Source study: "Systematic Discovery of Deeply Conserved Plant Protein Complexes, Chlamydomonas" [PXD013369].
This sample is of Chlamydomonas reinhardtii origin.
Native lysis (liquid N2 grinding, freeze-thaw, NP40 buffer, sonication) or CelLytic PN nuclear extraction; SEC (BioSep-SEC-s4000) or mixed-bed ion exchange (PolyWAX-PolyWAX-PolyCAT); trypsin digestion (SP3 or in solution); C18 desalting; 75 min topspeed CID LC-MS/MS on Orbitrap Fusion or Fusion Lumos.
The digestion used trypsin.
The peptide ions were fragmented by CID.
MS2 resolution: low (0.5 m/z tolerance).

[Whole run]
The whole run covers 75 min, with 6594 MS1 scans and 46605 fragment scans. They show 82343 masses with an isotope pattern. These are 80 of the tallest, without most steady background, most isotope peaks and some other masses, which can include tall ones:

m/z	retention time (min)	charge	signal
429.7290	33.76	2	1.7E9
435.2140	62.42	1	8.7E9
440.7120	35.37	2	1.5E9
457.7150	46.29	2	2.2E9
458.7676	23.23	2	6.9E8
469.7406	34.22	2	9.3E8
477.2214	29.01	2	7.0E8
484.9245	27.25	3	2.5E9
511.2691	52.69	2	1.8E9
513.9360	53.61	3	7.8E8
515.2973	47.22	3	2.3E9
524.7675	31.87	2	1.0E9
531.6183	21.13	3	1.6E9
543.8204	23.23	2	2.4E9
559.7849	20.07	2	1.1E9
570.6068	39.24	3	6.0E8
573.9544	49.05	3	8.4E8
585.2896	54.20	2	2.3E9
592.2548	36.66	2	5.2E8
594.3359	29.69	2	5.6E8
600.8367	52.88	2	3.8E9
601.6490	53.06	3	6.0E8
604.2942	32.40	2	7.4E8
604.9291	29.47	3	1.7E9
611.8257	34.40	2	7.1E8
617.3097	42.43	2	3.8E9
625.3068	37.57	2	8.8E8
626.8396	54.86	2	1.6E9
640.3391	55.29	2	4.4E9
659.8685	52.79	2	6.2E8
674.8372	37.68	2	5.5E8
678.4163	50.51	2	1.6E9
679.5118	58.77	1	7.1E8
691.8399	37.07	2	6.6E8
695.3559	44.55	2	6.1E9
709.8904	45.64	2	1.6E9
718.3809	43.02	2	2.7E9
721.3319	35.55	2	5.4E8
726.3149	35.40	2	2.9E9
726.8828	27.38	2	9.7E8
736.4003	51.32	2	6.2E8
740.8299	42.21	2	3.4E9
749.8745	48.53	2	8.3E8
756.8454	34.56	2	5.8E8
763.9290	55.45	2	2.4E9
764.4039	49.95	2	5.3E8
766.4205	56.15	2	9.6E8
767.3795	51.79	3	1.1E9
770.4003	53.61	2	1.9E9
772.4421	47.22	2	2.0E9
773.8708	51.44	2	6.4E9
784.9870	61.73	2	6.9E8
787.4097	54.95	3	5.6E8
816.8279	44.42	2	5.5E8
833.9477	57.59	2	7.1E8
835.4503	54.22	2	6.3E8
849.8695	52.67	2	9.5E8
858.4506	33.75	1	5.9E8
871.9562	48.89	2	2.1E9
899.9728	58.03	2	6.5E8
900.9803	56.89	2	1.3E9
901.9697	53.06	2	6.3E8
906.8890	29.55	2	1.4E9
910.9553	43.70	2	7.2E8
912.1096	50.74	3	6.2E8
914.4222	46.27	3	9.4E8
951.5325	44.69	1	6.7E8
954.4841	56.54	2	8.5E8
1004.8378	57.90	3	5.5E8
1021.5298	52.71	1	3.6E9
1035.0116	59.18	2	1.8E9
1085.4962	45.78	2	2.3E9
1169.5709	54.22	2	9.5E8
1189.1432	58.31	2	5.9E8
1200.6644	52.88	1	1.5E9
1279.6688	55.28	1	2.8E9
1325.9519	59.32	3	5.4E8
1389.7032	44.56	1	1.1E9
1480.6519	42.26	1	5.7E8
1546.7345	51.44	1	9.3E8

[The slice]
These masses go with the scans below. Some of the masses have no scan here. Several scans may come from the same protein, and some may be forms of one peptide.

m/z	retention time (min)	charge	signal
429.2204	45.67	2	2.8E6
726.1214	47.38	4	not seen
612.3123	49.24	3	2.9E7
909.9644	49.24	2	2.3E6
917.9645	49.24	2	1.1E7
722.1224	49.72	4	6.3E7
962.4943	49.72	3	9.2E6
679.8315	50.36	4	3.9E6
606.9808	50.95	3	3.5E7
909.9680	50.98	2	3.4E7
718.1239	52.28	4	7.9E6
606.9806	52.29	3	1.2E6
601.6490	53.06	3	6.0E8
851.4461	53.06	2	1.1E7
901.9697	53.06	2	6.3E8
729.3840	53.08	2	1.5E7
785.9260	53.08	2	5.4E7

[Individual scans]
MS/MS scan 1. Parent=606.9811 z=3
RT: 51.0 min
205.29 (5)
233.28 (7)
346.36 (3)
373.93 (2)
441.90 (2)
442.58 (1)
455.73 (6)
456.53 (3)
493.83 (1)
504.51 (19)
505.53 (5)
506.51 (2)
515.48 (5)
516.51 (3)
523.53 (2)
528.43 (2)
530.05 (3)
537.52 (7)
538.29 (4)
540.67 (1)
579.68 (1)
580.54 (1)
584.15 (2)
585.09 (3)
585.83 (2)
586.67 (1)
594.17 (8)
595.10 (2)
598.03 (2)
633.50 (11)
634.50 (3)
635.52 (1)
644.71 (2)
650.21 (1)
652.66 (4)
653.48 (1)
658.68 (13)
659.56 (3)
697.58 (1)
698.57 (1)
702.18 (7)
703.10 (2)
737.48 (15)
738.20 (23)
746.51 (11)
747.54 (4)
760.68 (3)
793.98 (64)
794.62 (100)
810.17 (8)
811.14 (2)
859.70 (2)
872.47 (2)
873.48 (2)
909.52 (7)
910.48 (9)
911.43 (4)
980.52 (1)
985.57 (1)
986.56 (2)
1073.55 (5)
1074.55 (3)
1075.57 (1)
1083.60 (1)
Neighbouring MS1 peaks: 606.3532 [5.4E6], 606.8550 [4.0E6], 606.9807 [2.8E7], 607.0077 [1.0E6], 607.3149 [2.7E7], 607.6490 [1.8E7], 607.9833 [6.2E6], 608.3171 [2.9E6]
Proposed peptide: TMIAVHWAYLEPM[Oxidation]LK
Reliability: secure, 99%
From: Fe-assimilating protein 1 (h43, Q9LD42)
Fragment assignments:
ion	m/z
a2	205.29
b2	233.28
b3	346.36
y4	504.51
y4 13C	505.53
b9++	537.52
b10++	594.17
y5	633.50
y5 13C	634.50
y10++	652.66
b11++	658.68
y11++	702.18
y12++	737.48
y6	746.51
y6 13C	747.54
y13++	793.98
y14++	859.70
y7	909.52
b8	910.48
b8 13C	911.43
b9	1073.55
b9 13C	1074.55

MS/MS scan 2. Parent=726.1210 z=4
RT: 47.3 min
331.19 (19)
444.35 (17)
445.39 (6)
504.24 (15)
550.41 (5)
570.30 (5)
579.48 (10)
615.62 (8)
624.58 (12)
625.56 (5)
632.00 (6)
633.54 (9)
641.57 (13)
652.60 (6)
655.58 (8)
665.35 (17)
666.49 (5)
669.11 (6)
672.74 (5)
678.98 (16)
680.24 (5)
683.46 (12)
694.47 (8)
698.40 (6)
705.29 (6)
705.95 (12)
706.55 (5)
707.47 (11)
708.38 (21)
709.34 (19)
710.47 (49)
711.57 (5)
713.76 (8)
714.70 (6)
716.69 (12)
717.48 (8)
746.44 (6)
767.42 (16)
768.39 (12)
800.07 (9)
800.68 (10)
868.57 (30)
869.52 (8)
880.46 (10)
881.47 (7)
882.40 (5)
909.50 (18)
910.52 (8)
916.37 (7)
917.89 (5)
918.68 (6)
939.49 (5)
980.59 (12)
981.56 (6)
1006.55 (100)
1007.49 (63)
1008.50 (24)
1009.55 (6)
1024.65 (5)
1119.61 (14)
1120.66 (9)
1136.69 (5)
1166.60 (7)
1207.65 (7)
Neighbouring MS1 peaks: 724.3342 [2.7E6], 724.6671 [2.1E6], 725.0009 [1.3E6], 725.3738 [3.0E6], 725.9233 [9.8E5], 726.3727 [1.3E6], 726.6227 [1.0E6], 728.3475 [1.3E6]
Relative to scan 1, the neutral mass is about 1082.53 Da heavier. Shared peaks include scan 1's y4, y5, y6, y7 and y10++.
Proposed peptide: RPAAEVEDAKTM[Oxidation]IAVHWAYLEPM[Oxidation]LK
Reliability: secure, 99%
From: Fe-assimilating protein 1 (h43, Q9LD42)
Fragment assignments:
ion	m/z
y4	504.24
b6	624.58
b6 13C	625.56
y5	633.54
b17+++	641.57
y10++	652.60
b18+++	665.35
y17+++	678.98
b13-H2O++	705.95
y6	746.44
b15++	800.07
b8 or b16++	868.57
y7	909.50
y7 13C	910.52
b9	939.49
y8	980.59
y8 13C	981.56
y9	1166.60

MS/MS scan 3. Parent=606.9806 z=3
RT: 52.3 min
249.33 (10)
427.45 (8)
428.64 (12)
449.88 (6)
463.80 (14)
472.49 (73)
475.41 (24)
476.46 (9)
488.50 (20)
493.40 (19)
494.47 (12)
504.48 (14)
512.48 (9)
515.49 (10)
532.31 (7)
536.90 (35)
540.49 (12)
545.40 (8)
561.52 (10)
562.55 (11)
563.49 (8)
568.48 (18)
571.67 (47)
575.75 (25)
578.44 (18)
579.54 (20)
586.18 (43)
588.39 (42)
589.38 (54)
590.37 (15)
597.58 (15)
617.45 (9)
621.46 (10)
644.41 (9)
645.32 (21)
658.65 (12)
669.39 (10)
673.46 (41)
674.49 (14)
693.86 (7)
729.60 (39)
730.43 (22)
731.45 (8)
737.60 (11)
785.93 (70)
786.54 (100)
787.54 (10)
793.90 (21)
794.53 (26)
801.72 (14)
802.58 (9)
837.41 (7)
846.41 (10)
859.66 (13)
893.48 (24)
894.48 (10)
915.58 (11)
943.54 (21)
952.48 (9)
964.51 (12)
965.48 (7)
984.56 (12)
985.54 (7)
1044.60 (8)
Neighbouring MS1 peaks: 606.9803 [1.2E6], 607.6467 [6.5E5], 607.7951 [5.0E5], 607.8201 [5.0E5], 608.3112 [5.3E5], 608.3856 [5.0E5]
Proposed peptide: TM[Oxidation]IAVHWAYLEPMLK
Reliability: secure, 99%
From: Fe-assimilating protein 1 (h43, Q9LD42)
Fragment assignments:
ion	m/z
b8++	463.80
b5	532.31
b9++	545.40
y9++	575.75
y5	617.45
y10++	644.41
b6	669.39
y11++	693.86
y12++	729.60
y13++	785.93
y14++	859.66
y7	893.48
y7 13C	894.48
y8	964.51
y8 13C	965.48

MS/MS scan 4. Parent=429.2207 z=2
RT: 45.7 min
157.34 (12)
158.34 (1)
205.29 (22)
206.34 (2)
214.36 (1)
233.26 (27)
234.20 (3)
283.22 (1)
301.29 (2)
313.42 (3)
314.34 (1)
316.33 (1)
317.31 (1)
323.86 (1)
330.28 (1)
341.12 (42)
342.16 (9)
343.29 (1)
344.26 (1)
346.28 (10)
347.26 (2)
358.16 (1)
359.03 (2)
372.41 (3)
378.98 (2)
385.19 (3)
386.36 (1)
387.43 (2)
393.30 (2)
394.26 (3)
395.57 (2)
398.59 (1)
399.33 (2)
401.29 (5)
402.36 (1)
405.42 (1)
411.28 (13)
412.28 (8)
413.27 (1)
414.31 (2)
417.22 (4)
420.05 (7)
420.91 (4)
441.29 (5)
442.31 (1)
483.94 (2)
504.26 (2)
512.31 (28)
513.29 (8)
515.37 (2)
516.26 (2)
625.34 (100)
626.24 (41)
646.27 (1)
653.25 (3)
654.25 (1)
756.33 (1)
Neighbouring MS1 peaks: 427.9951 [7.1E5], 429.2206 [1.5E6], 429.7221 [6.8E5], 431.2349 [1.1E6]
Compared with scan 1, the neutral mass is about 961.49 Da lighter. Recurring here: scan 1's b2 and b3. Shifted by that mass, divided by the ion's charge: scan 1's y13++ to 313.42 (y5++ here), y14++ to 378.98 (y6++ here).
Proposed peptide: TMIAVHW
Reliability: secure, 99%
From: Fe-assimilating protein 1 (h43, Q9LD42)
Fragment assignments:
ion	m/z
y1 or a2	205.29
b2	233.26
y5++	313.42
y2	342.16
b3	346.28
y6++	378.98
b4	417.22
y3	441.29
y3 13C	442.31
y4	512.31
y4 13C	513.29
y5	625.34
y5 13C	626.24
b6	653.25
b6 13C	654.25

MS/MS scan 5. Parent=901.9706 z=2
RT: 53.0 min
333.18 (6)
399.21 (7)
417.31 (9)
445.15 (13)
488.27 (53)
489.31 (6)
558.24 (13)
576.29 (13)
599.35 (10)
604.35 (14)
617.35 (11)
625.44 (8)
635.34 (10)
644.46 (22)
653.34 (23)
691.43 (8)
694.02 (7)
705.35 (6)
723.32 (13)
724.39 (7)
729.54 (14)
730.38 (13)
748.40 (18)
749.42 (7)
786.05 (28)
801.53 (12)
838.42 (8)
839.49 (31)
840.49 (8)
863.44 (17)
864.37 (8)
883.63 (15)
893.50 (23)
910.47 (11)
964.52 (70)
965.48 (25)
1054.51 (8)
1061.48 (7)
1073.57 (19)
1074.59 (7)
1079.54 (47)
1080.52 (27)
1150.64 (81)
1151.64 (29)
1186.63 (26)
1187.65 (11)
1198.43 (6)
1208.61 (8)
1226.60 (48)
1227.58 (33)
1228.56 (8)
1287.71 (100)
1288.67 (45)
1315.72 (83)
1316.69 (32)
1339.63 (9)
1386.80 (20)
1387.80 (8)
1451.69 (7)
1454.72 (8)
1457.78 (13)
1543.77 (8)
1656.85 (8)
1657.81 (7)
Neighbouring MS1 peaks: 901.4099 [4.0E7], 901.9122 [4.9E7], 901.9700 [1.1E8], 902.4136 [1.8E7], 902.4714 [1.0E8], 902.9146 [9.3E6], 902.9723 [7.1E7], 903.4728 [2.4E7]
Relative to scan 3, the neutral mass is about 15.99 Da lighter. The peaks in common include that scan's y5, y7, y8, y10++, y11++, y12++ and y13++. Moved by the same mass: scan 3's b6 to 653.34.
Proposed peptide: TMIAVHWAYLEPMLK
Reliability: secure, 99%
From: Fe-assimilating protein 1 (h43, Q9LD42)
Fragment assignments:
ion	m/z
b4-H2O	399.21
b4	417.31
y4	488.27
y4 13C	489.31
y5-H2O	599.35
y5	617.35
a6	625.44
b6-H2O	635.34
y10++	644.46
b6	653.34
y11++	694.02
y12++	729.54
y13++	786.05
b7	839.49
b7 13C	840.49
y7	893.50
b8	910.47
y8	964.52
y8 13C	965.48
b9	1073.57
b9 13C	1074.59
y9	1150.64
y9 13C	1151.64
b10	1186.63
b10 13C	1187.65
y10	1287.71
y10 13C	1288.67
b11	1315.72
b11 13C	1316.69
y11	1386.80
y11 13C	1387.80
y12	1457.78
b13	1543.77
b14	1656.85
b14 13C	1657.81

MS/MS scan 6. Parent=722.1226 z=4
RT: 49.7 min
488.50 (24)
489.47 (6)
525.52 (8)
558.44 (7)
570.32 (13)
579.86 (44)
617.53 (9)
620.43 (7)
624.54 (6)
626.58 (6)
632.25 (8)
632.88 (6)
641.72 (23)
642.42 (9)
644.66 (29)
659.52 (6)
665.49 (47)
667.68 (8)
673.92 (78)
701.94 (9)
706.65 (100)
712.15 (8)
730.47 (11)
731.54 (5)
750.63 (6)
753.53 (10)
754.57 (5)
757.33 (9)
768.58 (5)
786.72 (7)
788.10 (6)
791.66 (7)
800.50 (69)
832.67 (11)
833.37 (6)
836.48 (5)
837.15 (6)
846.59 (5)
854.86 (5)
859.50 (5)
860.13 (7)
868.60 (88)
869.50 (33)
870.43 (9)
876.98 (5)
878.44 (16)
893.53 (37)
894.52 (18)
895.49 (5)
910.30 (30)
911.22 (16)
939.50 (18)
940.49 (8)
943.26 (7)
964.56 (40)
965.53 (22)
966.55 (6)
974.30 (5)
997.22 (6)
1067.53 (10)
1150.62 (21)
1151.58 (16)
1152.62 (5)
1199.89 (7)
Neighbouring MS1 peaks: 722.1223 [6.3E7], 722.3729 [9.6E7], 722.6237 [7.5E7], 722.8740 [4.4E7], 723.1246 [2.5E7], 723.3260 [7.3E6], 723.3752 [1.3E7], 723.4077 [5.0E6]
Compared with scan 2, the neutral mass is about 15.99 Da lighter. The peaks in common include that scan's b6, b9, b17+++ and b18+++. Shifted by that mass, divided by the ion's charge: scan 2's y6 to 730.47, y7 to 893.53, y8 to 964.56, y9 to 1150.62, y10++ to 644.66.
Proposed peptide: RPAAEVEDAKTM[Oxidation]IAVHWAYLEPMLK
Reliability: secure, 98%
From: Fe-assimilating protein 1 (h43, Q9LD42)
Fragment assignments:
ion	m/z
b6	624.54
b17+++	641.72
y10++	644.66
b18+++	665.49
y6	730.47
y6 13C	731.54
b14++	750.63
b7	753.53
b7 13C	754.57
b20+++	757.33
b22+++	832.67
b16++	868.60
y23+++	878.44
y7	893.53
y7 13C	894.52
y15++	910.30
b9	939.50
b9 13C	940.49
y8	964.56
y8 13C	965.53
y16++	974.30
b18++	997.22
b10 or y18++	1067.53
y9	1150.62
b21++	1199.89

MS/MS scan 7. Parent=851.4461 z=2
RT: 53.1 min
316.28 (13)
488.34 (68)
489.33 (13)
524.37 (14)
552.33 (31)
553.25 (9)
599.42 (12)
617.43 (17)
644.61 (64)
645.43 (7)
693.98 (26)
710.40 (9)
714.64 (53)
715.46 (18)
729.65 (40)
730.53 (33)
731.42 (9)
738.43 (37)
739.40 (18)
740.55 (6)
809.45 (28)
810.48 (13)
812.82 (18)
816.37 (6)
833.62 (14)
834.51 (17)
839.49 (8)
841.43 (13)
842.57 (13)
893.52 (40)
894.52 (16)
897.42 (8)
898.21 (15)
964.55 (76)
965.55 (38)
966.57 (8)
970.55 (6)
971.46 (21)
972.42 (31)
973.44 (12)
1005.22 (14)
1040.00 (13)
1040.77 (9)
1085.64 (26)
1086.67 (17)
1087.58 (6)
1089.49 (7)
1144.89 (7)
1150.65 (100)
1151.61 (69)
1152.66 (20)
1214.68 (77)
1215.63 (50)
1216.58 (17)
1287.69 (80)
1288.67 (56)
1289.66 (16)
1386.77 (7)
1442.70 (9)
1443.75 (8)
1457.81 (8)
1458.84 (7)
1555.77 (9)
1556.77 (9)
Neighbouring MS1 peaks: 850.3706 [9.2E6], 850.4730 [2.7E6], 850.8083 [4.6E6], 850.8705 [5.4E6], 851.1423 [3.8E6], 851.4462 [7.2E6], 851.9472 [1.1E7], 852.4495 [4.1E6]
Compared with scan 5, this peptide measures about 101.05 Da lighter. The two peak together, so the shorter may have broken off the longer in the ion source. Shared peaks include scan 5's y8, y9, y10, y10++, y11, y11++, y12 and y12++. Moved by the same mass: scan 5's b4 to 316.28 (b3 here), b6 to 552.33 (b5 here), b7 to 738.43 (b6 here), b8 to 809.45 (b7 here), b9 to 972.42 (b8 here).
Proposed peptide: MIAVHWAYLEPMLK
Reliability: secure, 99%
From: Fe-assimilating protein 1 (h43, Q9LD42)
Fragment assignments:
ion	m/z
b3	316.28
y4	488.34
y4 13C	489.33
a5	524.37
b5	552.33
b5 13C	553.25
y5	617.43
y10++	644.61
y11++	693.98
a6	710.40
y12++	729.65
b6	738.43
b6 13C	739.40
b7	809.45
b7 13C	810.48
y7	893.52
y7 13C	894.52
y8	964.55
y8 13C	965.55
b8	972.42
b8 13C	973.44
b9	1085.64
b9 13C	1086.67
y9	1150.65
y9 13C	1151.61
b10	1214.68
b10 13C	1215.63
y10	1287.69
y10 13C	1288.67
y11	1386.77
b12	1442.70
b12 13C	1443.75
y12	1457.81
y12 13C	1458.84
b13	1555.77
b13 13C	1556.77

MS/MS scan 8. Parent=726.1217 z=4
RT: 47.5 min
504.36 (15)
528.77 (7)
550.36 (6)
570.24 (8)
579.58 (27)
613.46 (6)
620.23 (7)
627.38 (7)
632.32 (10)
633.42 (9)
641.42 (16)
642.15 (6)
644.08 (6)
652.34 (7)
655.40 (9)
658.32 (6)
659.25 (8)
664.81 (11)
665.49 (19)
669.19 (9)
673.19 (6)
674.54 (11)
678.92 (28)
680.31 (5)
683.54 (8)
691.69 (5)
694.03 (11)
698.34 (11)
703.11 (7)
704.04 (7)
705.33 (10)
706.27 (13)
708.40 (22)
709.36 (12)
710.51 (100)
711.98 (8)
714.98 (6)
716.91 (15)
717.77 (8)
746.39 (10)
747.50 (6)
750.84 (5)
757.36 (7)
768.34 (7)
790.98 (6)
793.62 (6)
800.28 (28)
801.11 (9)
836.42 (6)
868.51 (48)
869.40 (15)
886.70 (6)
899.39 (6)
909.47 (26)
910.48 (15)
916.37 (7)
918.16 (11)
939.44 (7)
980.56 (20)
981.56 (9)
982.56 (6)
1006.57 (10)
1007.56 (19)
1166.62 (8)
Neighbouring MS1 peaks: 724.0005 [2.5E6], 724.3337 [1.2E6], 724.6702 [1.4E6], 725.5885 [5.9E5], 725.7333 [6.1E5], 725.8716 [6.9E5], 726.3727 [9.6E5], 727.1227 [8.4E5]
Same precursor as scan 2 and at about the same time. Recurring here: scan 2's b9, y4, y6, y7, y8, y9 and y17+++.
Proposed peptide: RPAAEVEDAKTM[Oxidation]IAVHWAYLEPM[Oxidation]LK
Reliability: secure, 99%
From: Fe-assimilating protein 1 (h43, Q9LD42)
Fragment assignments:
ion	m/z
y4	504.36
b16+++	579.58
y16+++	655.40
b12++	658.32
y17+++	678.92
b13++	714.98
y6	746.39
y6 13C	747.50
b15++ or b21+++	800.28
b8 or b16++	868.51
y7	909.47
y7 13C	910.48
y15++	918.16
b9	939.44
y8	980.56
y8 13C	981.56
y9	1166.62

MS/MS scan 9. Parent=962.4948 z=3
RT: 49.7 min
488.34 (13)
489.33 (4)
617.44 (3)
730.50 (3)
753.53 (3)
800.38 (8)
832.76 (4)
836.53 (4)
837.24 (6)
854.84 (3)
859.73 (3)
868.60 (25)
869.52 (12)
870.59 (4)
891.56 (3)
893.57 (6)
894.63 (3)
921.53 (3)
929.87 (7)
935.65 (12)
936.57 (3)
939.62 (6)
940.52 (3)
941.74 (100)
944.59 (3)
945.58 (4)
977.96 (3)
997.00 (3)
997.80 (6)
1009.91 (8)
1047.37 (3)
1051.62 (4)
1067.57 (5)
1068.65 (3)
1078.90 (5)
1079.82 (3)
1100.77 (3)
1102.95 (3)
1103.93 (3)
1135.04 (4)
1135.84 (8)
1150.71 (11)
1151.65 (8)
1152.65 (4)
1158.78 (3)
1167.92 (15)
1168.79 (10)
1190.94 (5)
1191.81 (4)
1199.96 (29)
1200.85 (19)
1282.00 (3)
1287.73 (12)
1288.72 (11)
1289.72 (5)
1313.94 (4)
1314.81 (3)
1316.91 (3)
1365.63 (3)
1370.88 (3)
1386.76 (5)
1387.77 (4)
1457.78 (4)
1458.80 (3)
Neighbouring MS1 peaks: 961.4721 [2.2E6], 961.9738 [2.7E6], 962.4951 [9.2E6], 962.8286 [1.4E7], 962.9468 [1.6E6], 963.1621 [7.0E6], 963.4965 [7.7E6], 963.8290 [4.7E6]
The same neutral mass as scan 6, in a different charge state and at about the same time. Shared peaks include scan 6's b7, b9, b21++, y6, y7 and y9.
Proposed peptide: RPAAEVEDAKTM[Oxidation]IAVHWAYLEPMLK
Reliability: secure, 99%
From: Fe-assimilating protein 1 (h43, Q9LD42)
Fragment assignments:
ion	m/z
y4	488.34
y4 13C	489.33
y5	617.44
y6	730.50
b7	753.53
b21+++ or b15++	800.38
b16++ or b8	868.60
y7	893.57
y7 13C	894.63
b9-H2O	921.53
b9	939.62
b9 13C	940.52
b10	1067.57
b10 13C	1068.65
y9	1150.71
b21++	1199.96
y10	1287.73
y10 13C	1288.72
y23++	1316.91
y11	1386.76
y11 13C	1387.77
y12	1457.78
y12 13C	1458.80

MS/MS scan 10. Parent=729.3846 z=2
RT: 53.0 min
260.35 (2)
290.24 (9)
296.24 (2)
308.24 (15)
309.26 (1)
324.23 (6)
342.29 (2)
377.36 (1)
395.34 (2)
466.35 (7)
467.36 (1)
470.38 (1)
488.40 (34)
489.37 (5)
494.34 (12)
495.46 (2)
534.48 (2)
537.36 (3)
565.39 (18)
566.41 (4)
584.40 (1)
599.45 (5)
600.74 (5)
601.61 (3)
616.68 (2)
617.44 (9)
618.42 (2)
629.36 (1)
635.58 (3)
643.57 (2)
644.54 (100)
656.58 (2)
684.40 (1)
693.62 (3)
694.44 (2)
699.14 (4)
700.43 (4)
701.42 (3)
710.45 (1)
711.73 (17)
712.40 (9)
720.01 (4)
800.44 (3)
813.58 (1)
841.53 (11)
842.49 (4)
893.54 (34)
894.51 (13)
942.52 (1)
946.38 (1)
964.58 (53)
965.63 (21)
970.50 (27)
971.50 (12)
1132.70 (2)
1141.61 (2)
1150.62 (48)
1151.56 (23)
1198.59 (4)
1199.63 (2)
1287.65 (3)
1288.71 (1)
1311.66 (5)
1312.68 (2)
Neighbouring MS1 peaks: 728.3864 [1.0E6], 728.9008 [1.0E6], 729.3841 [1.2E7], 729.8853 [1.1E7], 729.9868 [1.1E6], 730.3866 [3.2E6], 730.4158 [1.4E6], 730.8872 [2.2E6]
Compared with scan 7, the neutral mass is about 244.12 Da lighter. The two peak together, so the shorter may have broken off the longer in the ion source. The peaks in common include that scan's y4, y5, y7, y8, y9, y10 and y10++. Shifted by that mass: scan 7's b5 to 308.24 (b3 here), b6 to 494.34 (b4 here), b7 to 565.39 (b5 here), b9 to 841.53 (b7 here), b10 to 970.50 (b8 here).
Proposed peptide: AVHWAYLEPMLK
Reliability: secure, 99%
From: Fe-assimilating protein 1 (h43, Q9LD42)
Fragment assignments:
ion	m/z
b3-H2O	290.24
b3	308.24
a4	466.35
y4	488.40
y4 13C	489.37
b4	494.34
b4 13C	495.46
b9++	534.48
a5	537.36
b5	565.39
b5 13C	566.41
y5-H2O	599.45
y5	617.44
y5 13C	618.42
y10-H2O++	635.58
y10++	644.54
a6	700.43
b6-H2O	710.45
y6-H2O	712.40
b7	841.53
b7 13C	842.49
y7	893.54
y7 13C	894.51
y8	964.58
y8 13C	965.63
b8	970.50
b8 13C	971.50
y9	1150.62
y9 13C	1151.56
b10	1198.59
b10 13C	1199.63
y10	1287.65
y10 13C	1288.71
b11	1311.66
b11 13C	1312.68

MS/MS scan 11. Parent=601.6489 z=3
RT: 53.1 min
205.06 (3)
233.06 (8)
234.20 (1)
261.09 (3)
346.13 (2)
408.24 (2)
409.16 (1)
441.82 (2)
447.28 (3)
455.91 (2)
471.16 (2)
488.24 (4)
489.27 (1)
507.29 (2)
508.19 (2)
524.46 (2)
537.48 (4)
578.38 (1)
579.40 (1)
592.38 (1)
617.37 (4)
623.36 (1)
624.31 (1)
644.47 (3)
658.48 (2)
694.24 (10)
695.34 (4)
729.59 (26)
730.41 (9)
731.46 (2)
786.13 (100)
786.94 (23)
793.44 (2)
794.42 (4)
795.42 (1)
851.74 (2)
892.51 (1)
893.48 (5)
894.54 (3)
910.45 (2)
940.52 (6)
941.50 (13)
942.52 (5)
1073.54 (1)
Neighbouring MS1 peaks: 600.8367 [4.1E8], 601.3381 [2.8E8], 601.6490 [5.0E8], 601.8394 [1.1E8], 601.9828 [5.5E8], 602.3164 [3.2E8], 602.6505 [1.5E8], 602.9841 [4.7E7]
The same neutral mass as scan 5, in a different charge state and at about the same time. The peaks in common include scan 5's b9, y4, y5, y7, y10++, y11++, y12++ and y13++.
Proposed peptide: TMIAVHWAYLEPMLK
Reliability: secure, 99%
From: Fe-assimilating protein 1 (h43, Q9LD42)
Fragment assignments:
ion	m/z
a2	205.06
b2	233.06
b3	346.13
b8++	455.91
y4-NH3	471.16
y4	488.24
y4 13C	489.27
b9++	537.48
y5	617.37
y10++	644.47
b11++	658.48
y11++	694.24
y12++	729.59
y6	730.41
y6 13C	731.46
y13++	786.13
y7	893.48
y7 13C	894.54
b8	910.45
b9	1073.54

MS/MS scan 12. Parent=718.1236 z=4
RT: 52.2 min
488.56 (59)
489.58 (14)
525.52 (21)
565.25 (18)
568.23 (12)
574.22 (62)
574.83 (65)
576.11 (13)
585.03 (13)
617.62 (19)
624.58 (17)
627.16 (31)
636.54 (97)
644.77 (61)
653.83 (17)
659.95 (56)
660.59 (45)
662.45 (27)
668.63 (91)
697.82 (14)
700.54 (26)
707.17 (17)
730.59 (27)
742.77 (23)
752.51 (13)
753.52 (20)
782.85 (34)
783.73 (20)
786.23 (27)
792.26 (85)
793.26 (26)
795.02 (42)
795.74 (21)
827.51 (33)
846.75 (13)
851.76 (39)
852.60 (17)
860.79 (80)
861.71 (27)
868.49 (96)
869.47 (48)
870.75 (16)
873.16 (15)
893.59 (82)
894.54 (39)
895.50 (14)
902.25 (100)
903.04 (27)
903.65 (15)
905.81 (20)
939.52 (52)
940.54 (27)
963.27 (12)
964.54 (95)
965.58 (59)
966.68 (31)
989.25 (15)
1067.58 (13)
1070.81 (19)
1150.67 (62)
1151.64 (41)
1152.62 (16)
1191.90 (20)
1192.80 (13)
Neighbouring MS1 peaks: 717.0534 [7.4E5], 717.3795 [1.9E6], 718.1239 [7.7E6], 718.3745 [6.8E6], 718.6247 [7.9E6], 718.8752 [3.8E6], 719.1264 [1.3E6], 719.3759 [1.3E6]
Against scan 6, this peptide measures about 16.00 Da lighter. Shared peaks include that scan's b7, b9, y6, y7, y8 and y9. Shifted by that mass, divided by the ion's charge: scan 6's b14++ to 742.77, b16++ to 860.79, b18++ to 989.25, b18+++ to 659.95, b21++ to 1191.90.
Proposed peptide: RPAAEVEDAKTMIAVHWAYLEPMLK
Reliability: secure, 99%
From: Fe-assimilating protein 1 (h43, Q9LD42)
Fragment assignments:
ion	m/z
b16+++	574.22
y9++ or b11-H2O++	576.11
b11++	585.03
b18+++	659.95
b13++	707.17
y6	730.59
b14++	742.77
b7	753.52
y13++	786.23
b15++	792.26
b21+++	795.02
y14++	851.76
b16++	860.79
b8	868.49
b8 13C	869.47
y23+++	873.16
y7	893.59
y7 13C	894.54
y15++	902.25
b9	939.52
b9 13C	940.54
y8	964.54
y8 13C	965.58
b18++	989.25
b10	1067.58
b19++	1070.81
y9	1150.67
y9 13C	1151.64
b21++	1191.90

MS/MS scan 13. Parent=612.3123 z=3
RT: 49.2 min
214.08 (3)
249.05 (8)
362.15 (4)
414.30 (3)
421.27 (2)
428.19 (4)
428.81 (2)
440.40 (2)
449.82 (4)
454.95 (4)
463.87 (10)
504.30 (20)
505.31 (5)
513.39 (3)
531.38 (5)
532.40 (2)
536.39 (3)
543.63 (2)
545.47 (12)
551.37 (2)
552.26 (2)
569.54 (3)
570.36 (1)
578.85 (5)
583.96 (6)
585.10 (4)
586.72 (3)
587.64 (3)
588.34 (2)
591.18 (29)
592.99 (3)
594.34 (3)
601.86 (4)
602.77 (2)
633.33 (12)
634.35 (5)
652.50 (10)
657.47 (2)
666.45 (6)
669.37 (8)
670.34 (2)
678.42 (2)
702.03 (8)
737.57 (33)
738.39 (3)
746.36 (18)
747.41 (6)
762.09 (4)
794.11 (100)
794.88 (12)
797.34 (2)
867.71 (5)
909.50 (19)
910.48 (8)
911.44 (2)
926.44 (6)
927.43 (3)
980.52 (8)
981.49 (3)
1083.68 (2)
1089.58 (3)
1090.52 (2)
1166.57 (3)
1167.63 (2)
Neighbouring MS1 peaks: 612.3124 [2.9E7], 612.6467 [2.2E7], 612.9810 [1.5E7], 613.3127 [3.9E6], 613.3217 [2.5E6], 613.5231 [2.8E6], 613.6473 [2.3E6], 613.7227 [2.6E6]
Relative to scan 1, the neutral mass is about 15.99 Da heavier. The peaks in common include that scan's y4, y5, y6, y7, y10++, y11++, y12++ and y13++. Moved by the same mass, divided by the ion's charge: scan 1's b2 to 249.05, b3 to 362.15, b8 to 926.44, b9 to 1089.58, b9++ to 545.47.
Proposed peptide: TM[Oxidation]IAVHWAYLEPM[Oxidation]LK
Reliability: secure, 99%
From: Fe-assimilating protein 1 (h43, Q9LD42)
Fragment assignments:
ion	m/z
b2	249.05
b3	362.15
b7++	428.19
b8++	463.87
y4	504.30
y4 13C	505.31
b9++	545.47
y9++	583.96
b10++	601.86
y5	633.33
y5 13C	634.35
y10++	652.50
b11++	666.45
b6	669.37
b6 13C	670.34
y11++	702.03
y12++	737.57
y6	746.36
y6 13C	747.41
y13++	794.11
y7	909.50
y7 13C	910.48
b8	926.44
b8 13C	927.43
y8	980.52
y8 13C	981.49
b9	1089.58
b9 13C	1090.52
y9	1166.57
y9 13C	1167.63

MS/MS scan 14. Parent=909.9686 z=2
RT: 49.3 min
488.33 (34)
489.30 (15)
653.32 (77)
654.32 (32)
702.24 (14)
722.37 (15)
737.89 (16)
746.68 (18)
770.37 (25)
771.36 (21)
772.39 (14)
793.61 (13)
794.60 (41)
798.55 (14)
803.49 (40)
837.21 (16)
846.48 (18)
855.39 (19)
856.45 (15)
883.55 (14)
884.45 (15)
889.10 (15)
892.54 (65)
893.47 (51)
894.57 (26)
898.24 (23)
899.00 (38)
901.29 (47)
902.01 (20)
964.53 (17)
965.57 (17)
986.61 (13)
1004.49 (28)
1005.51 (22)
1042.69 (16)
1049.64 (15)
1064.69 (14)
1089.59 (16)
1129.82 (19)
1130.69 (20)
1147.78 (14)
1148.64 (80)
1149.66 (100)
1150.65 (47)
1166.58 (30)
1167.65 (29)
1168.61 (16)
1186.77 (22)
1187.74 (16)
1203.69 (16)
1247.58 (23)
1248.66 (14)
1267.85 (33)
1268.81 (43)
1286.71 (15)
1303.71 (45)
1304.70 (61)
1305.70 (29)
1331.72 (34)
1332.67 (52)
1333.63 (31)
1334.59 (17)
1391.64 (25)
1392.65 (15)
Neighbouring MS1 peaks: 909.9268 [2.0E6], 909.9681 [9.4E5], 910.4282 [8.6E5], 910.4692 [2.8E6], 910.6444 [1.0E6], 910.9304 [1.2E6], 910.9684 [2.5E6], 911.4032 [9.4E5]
Relative to scan 13, the neutral mass is about 15.99 Da lighter. Shared peaks include that scan's b9 and y9. Shifted by that mass: that scan's b6 to 653.32, y4 to 488.33, y7 to 893.47, y8 to 964.53.
Proposed peptide: TMIAVHW[Oxidation]AYLEPMLK
Reliability: probable, 90%
From: Fe-assimilating protein 1 (h43, Q9LD42)
Fragment assignments:
ion	m/z
y4	488.33
y4 13C	489.30
b6	653.32
b6 13C	654.32
b7	855.39
y7	893.47
y7 13C	894.57
precursor-H2O++	901.29
y8	964.53
b9	1089.59
y9	1166.58
y10	1303.71
b11	1331.72

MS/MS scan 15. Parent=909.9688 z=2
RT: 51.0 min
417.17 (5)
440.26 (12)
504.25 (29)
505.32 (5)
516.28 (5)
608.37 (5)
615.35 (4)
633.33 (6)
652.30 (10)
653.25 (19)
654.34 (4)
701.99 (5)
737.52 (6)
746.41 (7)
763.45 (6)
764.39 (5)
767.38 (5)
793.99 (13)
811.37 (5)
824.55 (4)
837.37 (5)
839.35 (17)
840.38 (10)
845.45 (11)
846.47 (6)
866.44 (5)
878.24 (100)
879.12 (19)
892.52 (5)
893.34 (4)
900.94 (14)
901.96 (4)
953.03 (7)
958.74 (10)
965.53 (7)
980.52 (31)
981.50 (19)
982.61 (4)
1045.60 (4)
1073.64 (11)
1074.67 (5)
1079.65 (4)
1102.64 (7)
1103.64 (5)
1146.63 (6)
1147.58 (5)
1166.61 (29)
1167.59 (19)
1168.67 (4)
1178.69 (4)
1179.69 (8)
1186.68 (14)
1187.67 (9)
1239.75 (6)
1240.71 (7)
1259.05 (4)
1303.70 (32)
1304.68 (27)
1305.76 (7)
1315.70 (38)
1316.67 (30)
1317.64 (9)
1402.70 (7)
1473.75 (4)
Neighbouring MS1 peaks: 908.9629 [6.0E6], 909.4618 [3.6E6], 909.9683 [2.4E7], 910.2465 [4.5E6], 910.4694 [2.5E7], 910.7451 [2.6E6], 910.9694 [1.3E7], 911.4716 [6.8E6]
Same precursor as scan 14, but 2 min later. A modification may sit on another residue here, which would move the fragments between the two sites. Recurring here: that scan's b6, y9 and y10.
Proposed peptide: TMIAVHWAYLEPM[Oxidation]LK
Reliability: secure, 99%
From: Fe-assimilating protein 1 (h43, Q9LD42)
Fragment assignments:
ion	m/z
b4	417.17
y4	504.25
y4 13C	505.32
b5	516.28
y5-H2O	615.35
y5	633.33
y10++	652.30
b6	653.25
b6 13C	654.34
y11++	701.99
y12++	737.52
y6	746.41
y13++	793.99
b7	839.35
b7 13C	840.38
precursor-H2O++	900.94
y8	980.52
y8 13C	981.50
a9	1045.60
b9	1073.64
b9 13C	1074.67
y9	1166.61
y9 13C	1167.59
b10	1186.68
b10 13C	1187.67
y10	1303.70
y10 13C	1304.68
b11	1315.70
b11 13C	1316.67
y11	1402.70
y12	1473.75

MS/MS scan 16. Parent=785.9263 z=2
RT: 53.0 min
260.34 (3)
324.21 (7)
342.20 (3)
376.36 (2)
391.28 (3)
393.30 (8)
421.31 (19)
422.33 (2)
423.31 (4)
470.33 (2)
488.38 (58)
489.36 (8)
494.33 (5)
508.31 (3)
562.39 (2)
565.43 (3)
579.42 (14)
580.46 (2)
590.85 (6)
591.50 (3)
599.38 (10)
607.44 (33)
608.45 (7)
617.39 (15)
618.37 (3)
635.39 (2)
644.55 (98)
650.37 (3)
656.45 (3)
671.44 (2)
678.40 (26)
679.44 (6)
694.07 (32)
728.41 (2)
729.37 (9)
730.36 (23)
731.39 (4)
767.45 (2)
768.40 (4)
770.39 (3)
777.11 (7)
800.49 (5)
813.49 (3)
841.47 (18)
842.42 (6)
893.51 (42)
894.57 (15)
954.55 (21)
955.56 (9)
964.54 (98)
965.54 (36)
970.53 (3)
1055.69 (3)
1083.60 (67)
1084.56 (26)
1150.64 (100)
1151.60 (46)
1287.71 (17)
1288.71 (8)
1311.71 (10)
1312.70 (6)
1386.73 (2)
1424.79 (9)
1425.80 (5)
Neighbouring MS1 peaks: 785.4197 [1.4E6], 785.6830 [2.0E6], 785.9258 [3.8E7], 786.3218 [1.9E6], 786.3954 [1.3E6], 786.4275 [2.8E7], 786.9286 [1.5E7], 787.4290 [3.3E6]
Against scan 10, this peptide measures about 113.08 Da heavier. The two peak together, so the shorter may have broken off the longer in the ion source. Recurring here: scan 10's y4, y5, y7, y8, y9, y10 and y10++. Shifted by that mass: scan 10's b3 to 421.31 (b4 here), b4 to 607.44 (b5 here), b5 to 678.40 (b6 here), b7 to 954.55 (b8 here), b8 to 1083.60 (b9 here).
Proposed peptide: IAVHWAYLEPMLK
Reliability: secure, 99%
From: Fe-assimilating protein 1 (h43, Q9LD42)
Fragment assignments:
ion	m/z
y2	260.34
y3	391.28
a4	393.30
b4	421.31
b4 13C	422.33
y4-H2O	470.33
y4	488.38
y4 13C	489.36
a5	579.42
y5-H2O	599.38
b5	607.44
b5 13C	608.45
y5	617.39
y5 13C	618.37
y10++	644.55
b6	678.40
b6 13C	679.44
y11++	694.07
y12++	729.37
y6	730.36
y6 13C	731.39
precursor-H2O++	777.11
a7	813.49
b7	841.47
b7 13C	842.42
y7	893.51
y7 13C	894.57
b8	954.55
b8 13C	955.56
y8	964.54
y8 13C	965.54
a9	1055.69
b9	1083.60
b9 13C	1084.56
y9	1150.64
y9 13C	1151.60
y10	1287.71
y10 13C	1288.71
b11	1311.71
b11 13C	1312.70
y11	1386.73
b12	1424.79
b12 13C	1425.80

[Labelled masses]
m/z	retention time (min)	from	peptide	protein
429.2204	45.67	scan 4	TMIAVHW	h43
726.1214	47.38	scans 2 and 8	RPAAEVEDAKTM[Oxidation]IAVHWAYLEPM[Oxidation]LK	h43
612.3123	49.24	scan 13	TM[Oxidation]IAVHWAYLEPM[Oxidation]LK	h43
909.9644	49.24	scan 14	TMIAVHW[Oxidation]AYLEPMLK	h43
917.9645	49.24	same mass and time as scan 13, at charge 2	TM[Oxidation]IAVHWAYLEPM[Oxidation]LK	h43
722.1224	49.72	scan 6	RPAAEVEDAKTM[Oxidation]IAVHWAYLEPMLK	h43
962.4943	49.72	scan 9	RPAAEVEDAKTM[Oxidation]IAVHWAYLEPMLK	h43
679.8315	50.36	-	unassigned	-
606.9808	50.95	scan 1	TMIAVHWAYLEPM[Oxidation]LK	h43
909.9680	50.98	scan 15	TMIAVHWAYLEPM[Oxidation]LK	h43
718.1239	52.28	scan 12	RPAAEVEDAKTMIAVHWAYLEPMLK	h43
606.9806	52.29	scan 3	TM[Oxidation]IAVHWAYLEPMLK	h43
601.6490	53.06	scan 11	TMIAVHWAYLEPMLK	h43
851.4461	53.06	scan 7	MIAVHWAYLEPMLK	h43
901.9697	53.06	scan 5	TMIAVHWAYLEPMLK	h43
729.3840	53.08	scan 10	AVHWAYLEPMLK	h43
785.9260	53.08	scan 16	IAVHWAYLEPMLK	h43

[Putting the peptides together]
- Scans 1, 2, 3, 4, 5, 6, 7, 8, 9, 10, 11, 12, 13, 14, 15 and 16: 6 peptides of Fe-assimilating protein 1 (h43, Q9LD42). These scans cover residues 271-295 of its 362 residues.